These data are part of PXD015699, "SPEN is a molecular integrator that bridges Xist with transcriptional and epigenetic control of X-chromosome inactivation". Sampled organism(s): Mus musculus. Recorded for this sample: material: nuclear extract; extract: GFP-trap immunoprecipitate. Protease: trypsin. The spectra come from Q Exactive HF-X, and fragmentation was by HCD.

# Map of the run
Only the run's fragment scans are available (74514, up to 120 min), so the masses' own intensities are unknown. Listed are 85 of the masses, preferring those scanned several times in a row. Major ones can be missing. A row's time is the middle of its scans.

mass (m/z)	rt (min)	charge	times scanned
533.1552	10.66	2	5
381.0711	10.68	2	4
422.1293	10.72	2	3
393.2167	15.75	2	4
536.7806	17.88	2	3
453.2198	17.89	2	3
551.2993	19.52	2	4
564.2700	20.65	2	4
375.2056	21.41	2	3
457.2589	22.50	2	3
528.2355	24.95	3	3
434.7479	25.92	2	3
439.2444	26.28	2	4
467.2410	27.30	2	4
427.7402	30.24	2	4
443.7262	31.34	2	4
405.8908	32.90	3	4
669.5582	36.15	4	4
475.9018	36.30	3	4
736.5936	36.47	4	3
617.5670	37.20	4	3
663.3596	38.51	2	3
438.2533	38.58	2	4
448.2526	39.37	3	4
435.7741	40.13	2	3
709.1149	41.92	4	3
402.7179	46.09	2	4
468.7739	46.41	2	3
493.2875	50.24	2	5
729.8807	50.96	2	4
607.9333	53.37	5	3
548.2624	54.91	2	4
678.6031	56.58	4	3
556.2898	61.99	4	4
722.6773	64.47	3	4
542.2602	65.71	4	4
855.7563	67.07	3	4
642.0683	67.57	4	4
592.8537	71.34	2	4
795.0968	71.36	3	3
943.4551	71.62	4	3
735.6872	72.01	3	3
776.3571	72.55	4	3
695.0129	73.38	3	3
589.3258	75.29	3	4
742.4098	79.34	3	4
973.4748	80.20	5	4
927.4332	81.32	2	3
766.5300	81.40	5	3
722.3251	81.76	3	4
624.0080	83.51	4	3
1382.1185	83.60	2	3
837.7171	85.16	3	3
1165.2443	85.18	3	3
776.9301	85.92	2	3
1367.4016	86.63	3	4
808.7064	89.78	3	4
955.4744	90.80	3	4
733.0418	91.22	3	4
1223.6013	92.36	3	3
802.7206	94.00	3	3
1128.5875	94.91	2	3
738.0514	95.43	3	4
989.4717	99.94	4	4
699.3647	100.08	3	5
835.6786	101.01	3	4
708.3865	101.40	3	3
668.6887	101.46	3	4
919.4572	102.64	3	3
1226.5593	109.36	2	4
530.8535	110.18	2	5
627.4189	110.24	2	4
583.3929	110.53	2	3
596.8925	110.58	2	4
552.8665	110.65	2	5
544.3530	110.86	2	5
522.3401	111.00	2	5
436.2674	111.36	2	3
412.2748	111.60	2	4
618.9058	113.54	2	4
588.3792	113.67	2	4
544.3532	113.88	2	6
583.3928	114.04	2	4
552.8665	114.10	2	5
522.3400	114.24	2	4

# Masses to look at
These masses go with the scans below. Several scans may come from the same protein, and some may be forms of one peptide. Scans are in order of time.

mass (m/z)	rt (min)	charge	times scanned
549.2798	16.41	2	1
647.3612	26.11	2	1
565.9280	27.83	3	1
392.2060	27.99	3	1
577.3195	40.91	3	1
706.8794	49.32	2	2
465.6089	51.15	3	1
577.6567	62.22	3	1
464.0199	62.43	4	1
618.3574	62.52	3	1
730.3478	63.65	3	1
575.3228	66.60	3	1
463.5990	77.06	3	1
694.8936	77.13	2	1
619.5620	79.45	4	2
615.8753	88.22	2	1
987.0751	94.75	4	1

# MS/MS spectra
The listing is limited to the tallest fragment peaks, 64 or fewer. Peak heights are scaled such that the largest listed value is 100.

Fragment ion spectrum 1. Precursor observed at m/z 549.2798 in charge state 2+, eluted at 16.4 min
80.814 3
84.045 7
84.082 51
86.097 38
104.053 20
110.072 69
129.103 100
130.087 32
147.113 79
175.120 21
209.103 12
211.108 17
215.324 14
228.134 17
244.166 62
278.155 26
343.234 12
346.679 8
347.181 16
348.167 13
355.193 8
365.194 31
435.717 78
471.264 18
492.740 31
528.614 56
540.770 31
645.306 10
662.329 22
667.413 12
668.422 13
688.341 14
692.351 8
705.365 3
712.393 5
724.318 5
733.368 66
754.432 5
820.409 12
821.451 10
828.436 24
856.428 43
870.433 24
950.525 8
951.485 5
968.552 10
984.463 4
What each peak is:
immonium Q-NH3 84.05
immonium K-NH3 84.08
immonium L/I 86.10
immonium M 104.05
immonium H 110.07
y1-H2O 129.10
y1-NH3 130.09
y1 147.11
HA internal 209.10
b2-NH3 211.11
b2 228.13
y2 278.16
b6²⁺ 346.68
b3-H2O 347.18
b3-NH3 348.17
b3 365.19
y7²⁺ 435.72
y8²⁺ 492.74
parent-NH3²⁺ 540.77
y5-NH3 645.31
y5 662.33
b6 692.35
y6 733.37
b7 820.41
y7 870.43
y8 984.46
Candidates, best first:
1. LNHAQQQMK (prob. 0.99)

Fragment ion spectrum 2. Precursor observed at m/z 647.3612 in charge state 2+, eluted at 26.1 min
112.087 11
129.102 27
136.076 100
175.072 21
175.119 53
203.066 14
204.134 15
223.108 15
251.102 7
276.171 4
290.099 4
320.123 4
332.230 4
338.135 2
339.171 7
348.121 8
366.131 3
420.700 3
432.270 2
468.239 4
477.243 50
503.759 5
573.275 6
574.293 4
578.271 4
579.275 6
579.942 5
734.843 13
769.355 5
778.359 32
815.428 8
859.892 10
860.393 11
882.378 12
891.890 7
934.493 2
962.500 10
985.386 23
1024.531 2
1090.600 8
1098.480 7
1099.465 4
What each peak is:
immonium R-NH3 112.09
y1-H2O 129.10
y2 204.13
y3 332.23
y9-H2O²⁺ 503.76
b7 815.43
b8 962.50
y9 1024.53
b9 1090.60
Candidates, best first:
1. LREESSIFKGK (prob. 0.90)

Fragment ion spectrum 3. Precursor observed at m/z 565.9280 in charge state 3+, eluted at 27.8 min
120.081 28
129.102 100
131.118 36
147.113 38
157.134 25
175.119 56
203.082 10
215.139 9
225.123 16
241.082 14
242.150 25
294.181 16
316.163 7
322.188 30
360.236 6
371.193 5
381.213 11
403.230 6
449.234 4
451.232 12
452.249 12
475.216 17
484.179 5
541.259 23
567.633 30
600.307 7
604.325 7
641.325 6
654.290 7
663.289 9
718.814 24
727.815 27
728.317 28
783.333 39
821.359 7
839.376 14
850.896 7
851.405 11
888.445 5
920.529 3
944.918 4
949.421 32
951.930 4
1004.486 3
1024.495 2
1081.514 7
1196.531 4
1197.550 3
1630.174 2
What each peak is:
immonium F 120.08
y1-H2O 129.10
y1 147.11
b2-NH3 225.12
b2 242.15
y2 294.18
b3 371.19
y3 381.21
y4 452.25
y10²⁺ 541.26
y12-H2O²⁺ 654.29
y12²⁺ 663.29
y13-H2O²⁺ 718.81
y13²⁺ 727.82
y13²⁺ M+1 728.32
y14-NH3²⁺ 783.33
y7-H2O 821.36
y7 839.38
y9 1024.50
y10 1081.51
y11 1196.53
Candidates, best first:
1. LQEEDGGKEEEASFK (prob. 0.99)

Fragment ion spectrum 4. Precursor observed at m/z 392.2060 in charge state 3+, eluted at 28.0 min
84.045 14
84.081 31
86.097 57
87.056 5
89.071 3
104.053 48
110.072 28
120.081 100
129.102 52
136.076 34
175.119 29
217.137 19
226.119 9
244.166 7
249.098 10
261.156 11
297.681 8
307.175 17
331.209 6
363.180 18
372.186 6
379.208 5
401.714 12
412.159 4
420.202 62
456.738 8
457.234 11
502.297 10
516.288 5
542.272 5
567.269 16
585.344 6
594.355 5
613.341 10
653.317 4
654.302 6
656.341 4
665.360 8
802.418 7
What each peak is:
immonium Q-NH3 84.05
immonium K-NH3 84.08
immonium L/I 86.10
immonium N 87.06
immonium M 104.05
immonium H 110.07
y1-H2O 129.10
immonium Y 136.08
a2 217.14
y2 261.16
y3-NH3 372.19
LQH internal 379.21
y6²⁺ 401.71
y4 502.30
LQHY internal 542.27
y5 665.36
y6 802.42
Candidates, best first:
1. MLQHYLQNK (prob. 0.98)

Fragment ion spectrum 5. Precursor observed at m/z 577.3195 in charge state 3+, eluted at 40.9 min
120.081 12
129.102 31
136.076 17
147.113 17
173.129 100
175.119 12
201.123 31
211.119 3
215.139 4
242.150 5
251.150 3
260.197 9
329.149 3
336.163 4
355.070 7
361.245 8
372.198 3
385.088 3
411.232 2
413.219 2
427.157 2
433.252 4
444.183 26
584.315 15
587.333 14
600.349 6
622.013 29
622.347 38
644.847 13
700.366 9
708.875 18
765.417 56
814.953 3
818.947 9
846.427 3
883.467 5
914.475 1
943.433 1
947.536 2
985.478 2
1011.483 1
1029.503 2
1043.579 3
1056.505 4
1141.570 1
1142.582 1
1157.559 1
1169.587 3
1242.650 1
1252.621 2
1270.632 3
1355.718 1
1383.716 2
What each peak is:
y1-H2O 129.10
y1 147.11
a2 173.13
b2 201.12
LT internal 215.14
LQ internal 242.15
y2 260.20
y3 361.25
RQS internal 372.20
y10²⁺ 587.33
y11²⁺ 644.85
y12-NH3²⁺ 700.37
y12²⁺ 708.88
y13²⁺ 765.42
y14²⁺ 814.95
Candidates, best first:
1. TVLQDERQSQALTLK (prob. 0.99)

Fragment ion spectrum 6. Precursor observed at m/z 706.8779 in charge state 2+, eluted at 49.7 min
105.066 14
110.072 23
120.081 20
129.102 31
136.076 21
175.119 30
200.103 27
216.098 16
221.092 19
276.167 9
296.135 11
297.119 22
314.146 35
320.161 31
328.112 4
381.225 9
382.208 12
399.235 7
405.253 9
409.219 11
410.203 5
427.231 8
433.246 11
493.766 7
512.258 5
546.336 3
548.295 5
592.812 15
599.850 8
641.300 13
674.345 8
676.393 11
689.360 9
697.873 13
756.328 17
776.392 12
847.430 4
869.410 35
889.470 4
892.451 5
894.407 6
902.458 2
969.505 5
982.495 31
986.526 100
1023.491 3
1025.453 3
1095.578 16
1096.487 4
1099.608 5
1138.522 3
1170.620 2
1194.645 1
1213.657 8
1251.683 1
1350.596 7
What each peak is:
y1 175.12
b2 200.10
y2 276.17
b3-H2O 296.14
b3-NH3 297.12
b3 314.15
a4 399.24
b4-H2O 409.22
b4-NH3 410.20
b4 427.23
y9²⁺ 493.77
y6 689.36
parent-H2O²⁺ 697.87
y7 776.39
y8 889.47
y9-NH3 969.51
y9 986.53
y10 1099.61
y11 1213.66
Candidates, best first:
1. QANIPLSNGLETR (prob. 0.99)

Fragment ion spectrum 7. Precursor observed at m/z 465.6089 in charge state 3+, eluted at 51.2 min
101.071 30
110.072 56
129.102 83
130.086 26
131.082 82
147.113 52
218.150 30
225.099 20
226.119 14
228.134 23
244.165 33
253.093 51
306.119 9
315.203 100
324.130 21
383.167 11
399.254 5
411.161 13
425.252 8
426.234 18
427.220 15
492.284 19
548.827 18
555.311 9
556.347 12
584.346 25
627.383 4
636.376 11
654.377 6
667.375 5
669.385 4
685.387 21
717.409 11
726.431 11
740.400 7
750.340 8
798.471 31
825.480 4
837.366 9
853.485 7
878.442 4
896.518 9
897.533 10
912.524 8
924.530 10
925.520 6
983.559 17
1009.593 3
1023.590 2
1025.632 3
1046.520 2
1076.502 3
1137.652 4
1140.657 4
What each peak is:
a2 101.07
y1-H2O 129.10
y1-NH3 130.09
y1 147.11
b3 228.13
y2 244.17
y8²⁺ 399.25
y10²⁺ 492.28
y11²⁺ 548.83
y12²⁺ 584.35
y9 912.52
b10 924.53
y10 983.56
Candidates, best first:
1. GAVAIADAVRGGLPK (prob. 0.99)
Looks chimeric with: SADHPTLDKVLELQPAK/4 at m/z 466.26, with y2 218.15, y3 315.20, b4 411.16, y5 556.35, y6 685.39, y7 798.47, y9 1025.63, y10 1140.66

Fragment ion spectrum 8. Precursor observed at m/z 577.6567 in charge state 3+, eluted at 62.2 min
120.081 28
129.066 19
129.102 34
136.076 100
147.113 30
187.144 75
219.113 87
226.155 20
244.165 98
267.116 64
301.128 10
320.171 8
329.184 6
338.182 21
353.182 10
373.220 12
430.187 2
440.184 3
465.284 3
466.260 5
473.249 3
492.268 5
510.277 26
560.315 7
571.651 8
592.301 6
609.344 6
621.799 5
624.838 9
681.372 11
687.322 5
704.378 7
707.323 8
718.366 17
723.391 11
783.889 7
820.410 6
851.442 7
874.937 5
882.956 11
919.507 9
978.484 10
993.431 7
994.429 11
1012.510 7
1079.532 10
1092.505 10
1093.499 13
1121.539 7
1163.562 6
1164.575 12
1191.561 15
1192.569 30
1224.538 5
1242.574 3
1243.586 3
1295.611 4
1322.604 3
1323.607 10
What each peak is:
y1-H2O 129.10
y1 147.11
b3-NH3 353.18
b4-H2O 465.28
b4-NH3 466.26
y10²⁺ 560.32
parent-H2O³⁺ 571.65
y11²⁺ 624.84
y12²⁺ 681.37
y6 704.38
y8 919.51
Candidates, best first:
1. QQLLESLSKETDVLK (prob. 0.90)

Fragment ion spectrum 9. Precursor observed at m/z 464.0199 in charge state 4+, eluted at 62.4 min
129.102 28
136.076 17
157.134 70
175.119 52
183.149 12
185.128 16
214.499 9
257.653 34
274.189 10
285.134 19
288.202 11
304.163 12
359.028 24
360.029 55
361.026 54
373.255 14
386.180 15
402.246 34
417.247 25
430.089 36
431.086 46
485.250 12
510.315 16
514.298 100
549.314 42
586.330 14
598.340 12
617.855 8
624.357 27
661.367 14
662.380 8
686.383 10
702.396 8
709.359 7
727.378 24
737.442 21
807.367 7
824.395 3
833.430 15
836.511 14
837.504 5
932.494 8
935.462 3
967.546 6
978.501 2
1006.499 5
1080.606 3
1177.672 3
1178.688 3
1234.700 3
What each peak is:
a2 157.13
y1 175.12
b2 185.13
y2 274.19
y3 373.26
y4 510.32
y11²⁺ 617.86
y5 624.36
y12²⁺ 686.38
y6 737.44
y7 836.51
y8 967.55
y10 1177.67
y11 1234.70
Candidates, best first:
1. AIPSLHGPLMVLNHVVR (prob. 0.99)

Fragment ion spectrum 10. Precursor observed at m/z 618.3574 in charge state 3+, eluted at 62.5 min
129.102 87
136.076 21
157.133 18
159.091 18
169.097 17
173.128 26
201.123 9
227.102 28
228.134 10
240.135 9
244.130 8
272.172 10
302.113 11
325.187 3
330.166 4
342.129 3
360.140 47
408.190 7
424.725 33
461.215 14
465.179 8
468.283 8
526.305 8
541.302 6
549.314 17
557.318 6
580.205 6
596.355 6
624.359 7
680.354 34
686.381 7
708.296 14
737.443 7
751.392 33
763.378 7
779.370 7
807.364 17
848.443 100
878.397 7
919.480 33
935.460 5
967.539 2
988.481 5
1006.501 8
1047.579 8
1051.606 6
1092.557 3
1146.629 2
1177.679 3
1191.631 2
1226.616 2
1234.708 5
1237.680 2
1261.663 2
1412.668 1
The same neutral mass as scan 9, at another charge and at about the same time. Recurring here: that scan's y5, y6, y8, y10, y11 and y12²⁺.
What each peak is:
a2 157.13
y5 624.36
y12²⁺ 686.38
y6 737.44
y8 967.54
y10 1177.68
y11 1234.71
Candidates, best first:
1. AIPSLHGPLMVLNHVVR (prob. 0.90)

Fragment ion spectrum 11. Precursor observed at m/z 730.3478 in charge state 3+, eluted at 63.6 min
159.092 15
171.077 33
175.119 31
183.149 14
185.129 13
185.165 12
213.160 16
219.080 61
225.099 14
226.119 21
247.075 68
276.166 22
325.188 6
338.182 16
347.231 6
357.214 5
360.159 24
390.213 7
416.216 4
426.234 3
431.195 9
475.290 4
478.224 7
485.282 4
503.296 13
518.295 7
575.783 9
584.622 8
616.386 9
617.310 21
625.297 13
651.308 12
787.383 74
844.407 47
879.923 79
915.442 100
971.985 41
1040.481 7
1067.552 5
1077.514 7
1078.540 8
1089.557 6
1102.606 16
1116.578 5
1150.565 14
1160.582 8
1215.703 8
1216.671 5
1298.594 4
What each peak is:
y1 175.12
LA internal 185.13
a2 219.08
PQ internal 226.12
b2 247.08
y2 276.17
b3 360.16
b4 431.20
y4 518.30
y10²⁺ 617.31
y13²⁺ 787.38
y14²⁺ 844.41
y15²⁺ 879.92
y16²⁺ 915.44
y17²⁺ 971.99
y9 1077.51
Candidates, best first:
1. DMLAANPQDRPDAFELETR (prob. 0.99)

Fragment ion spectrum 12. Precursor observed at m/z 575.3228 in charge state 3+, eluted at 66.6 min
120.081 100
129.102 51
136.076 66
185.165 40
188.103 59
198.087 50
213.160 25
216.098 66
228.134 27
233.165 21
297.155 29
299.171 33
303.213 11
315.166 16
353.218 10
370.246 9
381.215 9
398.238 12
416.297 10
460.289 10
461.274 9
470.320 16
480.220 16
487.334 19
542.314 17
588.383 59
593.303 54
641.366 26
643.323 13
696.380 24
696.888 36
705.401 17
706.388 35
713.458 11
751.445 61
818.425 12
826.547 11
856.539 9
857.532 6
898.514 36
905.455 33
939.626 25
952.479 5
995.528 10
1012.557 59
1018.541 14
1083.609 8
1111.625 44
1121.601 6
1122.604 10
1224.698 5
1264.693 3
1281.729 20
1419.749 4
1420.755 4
What each peak is:
immonium F 120.08
y1-H2O 129.10
immonium Y 136.08
IV-CO internal 185.17
a2 188.10
b2-H2O 198.09
IV internal 213.16
b2 216.10
VQ internal 228.13
b3-H2O 297.16
QGI internal 299.17
y2 303.21
b3 315.17
VQGI internal 398.24
y3 416.30
y4 487.33
y5 588.38
y11²⁺ 641.37
y12-NH3²⁺ 696.89
y12²⁺ 705.40
y6 751.45
y7 898.51
y8-NH3 995.53
y8 1012.56
y9 1111.63
y10 1224.70
y11-NH3 1264.69
y11 1281.73
Candidates, best first:
1. NTVQGIVNFYTALRK (prob. 0.99)

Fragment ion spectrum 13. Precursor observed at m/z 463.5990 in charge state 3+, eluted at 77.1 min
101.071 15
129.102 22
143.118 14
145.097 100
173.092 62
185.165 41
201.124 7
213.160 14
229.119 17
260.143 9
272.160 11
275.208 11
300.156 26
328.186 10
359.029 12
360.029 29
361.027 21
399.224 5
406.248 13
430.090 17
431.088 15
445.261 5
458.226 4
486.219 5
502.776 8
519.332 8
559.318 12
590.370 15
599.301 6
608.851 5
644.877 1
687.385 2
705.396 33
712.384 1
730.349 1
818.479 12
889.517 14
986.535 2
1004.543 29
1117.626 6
What each peak is:
y1-H2O 129.10
a2 145.10
b2 173.09
VL-CO internal 185.17
LD-CO internal 201.12
VL internal 213.16
LD internal 229.12
MK internal 260.14
b3 272.16
y2 275.21
LDA internal 300.16
VLD internal 328.19
AVLD internal 399.22
y3 406.25
y8²⁺ 445.26
y9²⁺ 502.78
y4 519.33
y10²⁺ 559.32
y5 590.37
y11²⁺ 608.85
y6-H2O 687.39
y6 705.40
y7 818.48
y8 889.52
y9-H2O 986.54
y9 1004.54
y10 1117.63
Candidates, best first:
1. TAVLDAIDALMKK (prob. 0.99)

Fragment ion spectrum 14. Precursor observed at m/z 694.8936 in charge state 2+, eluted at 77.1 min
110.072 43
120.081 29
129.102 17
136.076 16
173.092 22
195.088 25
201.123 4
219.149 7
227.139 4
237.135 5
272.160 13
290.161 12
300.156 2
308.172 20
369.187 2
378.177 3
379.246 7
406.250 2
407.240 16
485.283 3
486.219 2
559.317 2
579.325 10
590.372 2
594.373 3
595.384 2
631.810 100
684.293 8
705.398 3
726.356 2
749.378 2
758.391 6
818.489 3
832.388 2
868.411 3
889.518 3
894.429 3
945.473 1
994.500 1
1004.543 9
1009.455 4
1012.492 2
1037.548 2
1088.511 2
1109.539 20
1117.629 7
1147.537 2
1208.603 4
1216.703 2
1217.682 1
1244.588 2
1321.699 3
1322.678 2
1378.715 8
Same neutral mass as scan 13, at another charge and at about the same time. The peaks in common include scan 13's y3, y5, y6, y7, y8, y9, y10 and y10²⁺.
What each peak is:
y1-H2O 129.10
b2 173.09
b3 272.16
y3 406.25
y10²⁺ 559.32
y5 590.37
y6 705.40
y7 818.49
y8 889.52
y9 1004.54
y10 1117.63
y11 1216.70
Candidates, best first:
1. TAVLDAIDALMKK (prob. 0.90)
Looks chimeric with: HGLVPFAFVRFEDPRDAEDAIYGR/4 at m/z 695.10, with b2 195.09, b3 308.17, b4 407.24, y5 579.33, y8 894.43, y9 1009.46

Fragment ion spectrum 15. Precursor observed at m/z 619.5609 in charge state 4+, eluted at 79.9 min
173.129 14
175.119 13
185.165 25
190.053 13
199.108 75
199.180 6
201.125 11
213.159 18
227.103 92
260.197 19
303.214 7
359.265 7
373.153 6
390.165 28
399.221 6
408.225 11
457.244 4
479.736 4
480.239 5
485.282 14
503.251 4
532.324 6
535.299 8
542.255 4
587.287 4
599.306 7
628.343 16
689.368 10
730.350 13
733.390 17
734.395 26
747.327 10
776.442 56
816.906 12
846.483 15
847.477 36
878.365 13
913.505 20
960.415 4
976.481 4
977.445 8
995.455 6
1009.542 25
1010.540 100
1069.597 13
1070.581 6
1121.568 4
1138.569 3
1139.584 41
What each peak is:
y1 175.12
b8²⁺ 479.74
y4 532.32
y9²⁺ 535.30
y10²⁺ 628.34
b6 730.35
y6 776.44
y13²⁺ 816.91
y7 913.51
y9 1069.60
Candidates, best first:
1. HKEFTSIDDFWGVHPFFIPR (prob. 0.90)

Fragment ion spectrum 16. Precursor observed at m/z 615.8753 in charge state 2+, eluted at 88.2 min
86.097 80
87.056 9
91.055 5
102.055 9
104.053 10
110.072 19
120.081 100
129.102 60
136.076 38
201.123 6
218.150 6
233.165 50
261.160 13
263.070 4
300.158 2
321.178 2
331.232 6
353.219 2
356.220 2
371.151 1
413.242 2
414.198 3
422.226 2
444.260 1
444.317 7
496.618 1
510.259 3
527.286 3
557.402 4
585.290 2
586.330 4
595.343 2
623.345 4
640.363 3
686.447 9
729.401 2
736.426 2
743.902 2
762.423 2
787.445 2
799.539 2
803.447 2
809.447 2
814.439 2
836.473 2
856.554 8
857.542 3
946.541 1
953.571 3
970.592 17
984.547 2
What each peak is:
immonium L/I 86.10
immonium N 87.06
immonium E 102.06
immonium F 120.08
y1-H2O 129.10
y2-NH3 201.12
y2 218.15
a2 233.17
b2 261.16
GLE internal 300.16
y3 331.23
LEI internal 356.22
GLEI internal 413.24
NGLE internal 414.20
y4 444.32
y5 557.40
y6 686.45
b7 787.45
y7 799.54
y8 856.55
y9-NH3 953.57
y9 970.59
Candidates, best first:
1. FLNGLEILLAK (prob. 0.99)

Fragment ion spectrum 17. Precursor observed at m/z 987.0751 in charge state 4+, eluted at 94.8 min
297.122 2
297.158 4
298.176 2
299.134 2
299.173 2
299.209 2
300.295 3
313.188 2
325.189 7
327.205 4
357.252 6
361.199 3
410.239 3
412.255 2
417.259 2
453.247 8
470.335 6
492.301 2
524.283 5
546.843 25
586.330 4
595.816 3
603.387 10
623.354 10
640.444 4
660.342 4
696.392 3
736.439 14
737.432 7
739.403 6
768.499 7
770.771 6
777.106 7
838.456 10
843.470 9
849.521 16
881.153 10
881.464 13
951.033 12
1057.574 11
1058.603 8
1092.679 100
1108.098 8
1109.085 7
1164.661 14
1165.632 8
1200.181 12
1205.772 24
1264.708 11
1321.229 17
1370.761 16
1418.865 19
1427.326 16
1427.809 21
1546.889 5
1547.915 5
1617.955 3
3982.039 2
What each peak is:
QAV internal 299.17
QLA internal 313.19
LPN internal 325.19
LGGV internal 327.21
y3 357.25
b3-H2O 361.20
IQAV internal 412.26
PNIQ internal 453.25
y4 470.34
b4 492.30
PNIQA internal 524.28
y10²⁺ 546.84
b10²⁺ 595.82
y11²⁺ 603.39
PNIQAV internal 623.35
y6 640.44
b11²⁺ 660.34
y7 768.50
b25³⁺ 881.15
b16²⁺ 951.03
b19²⁺ 1057.57
y10 1092.68
b20²⁺ 1108.10
b21²⁺ 1164.66
b22²⁺ 1200.18
y11 1205.77
b25²⁺ 1321.23
b26²⁺ 1370.76
y14 1418.87
b27²⁺ 1427.33
y16 1617.96
Candidates, best first:
1. HLQLAIRNDEELNKLLGGVTIAQGGVLPNIQAVLLPK (prob. 0.90)

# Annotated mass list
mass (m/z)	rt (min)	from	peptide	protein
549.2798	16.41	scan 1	LNHAQQQMK	Mdn1
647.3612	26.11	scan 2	LREESSIFKGK	Cep55
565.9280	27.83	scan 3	LQEEDGGKEEEASFK	Mdn1
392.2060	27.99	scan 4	MLQHYLQNK	Nup188
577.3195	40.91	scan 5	TVLQDERQSQALTLK	Nup188
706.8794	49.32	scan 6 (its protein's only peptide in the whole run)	QANIPLSNGLETR	Zfp292 (rests on one peptide)
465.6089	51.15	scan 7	GAVAIADAVRGGLPK	Rangap1
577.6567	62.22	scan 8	QQLLESLSKETDVLK	Cep55
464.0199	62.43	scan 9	AIPSLHGPLMVLNHVVR	Rangap1
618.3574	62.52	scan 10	AIPSLHGPLMVLNHVVR	Rangap1
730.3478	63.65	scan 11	DMLAANPQDRPDAFELETR	Stk35
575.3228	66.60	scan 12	NTVQGIVNFYTALRK	Mdn1
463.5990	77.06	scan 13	TAVLDAIDALMKK	Rangap1
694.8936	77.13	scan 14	TAVLDAIDALMKK	Rangap1
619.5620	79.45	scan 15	HKEFTSIDDFWGVHPFFIPR	Mdn1
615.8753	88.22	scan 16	FLNGLEILLAK	Mdn1
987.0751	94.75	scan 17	HLQLAIRNDEELNKLLGGVTIAQGGVLPNIQAVLLPK	H2ax

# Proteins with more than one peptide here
- Scans 1, 3, 12, 15 and 16: 5 peptides of Midasin (Mdn1, A2ANY6). These scans cover residues 796-804, 928-942, 1689-1708, 3764-3774 and 4529-4543 of its 5589 residues.
- Scans 2 and 8: 2 peptides of Centrosomal protein of 55 kDa (Cep55, Q8BT07). These scans cover residues 115-129 and 306-316 of its 462 residues.
- Scans 4 and 5: 2 peptides of Nucleoporin NUP188 (Nup188, Q6ZQH8). These scans cover residues 110-124 and 1497-1505 of its 1759 residues.
- Scans 7, 9, 10, 13 and 14: 3 peptides of Ran GTPase-activating protein 1 (Rangap1, P46061). These scans cover residues 280-294, 490-502 and 533-549 of its 589 residues.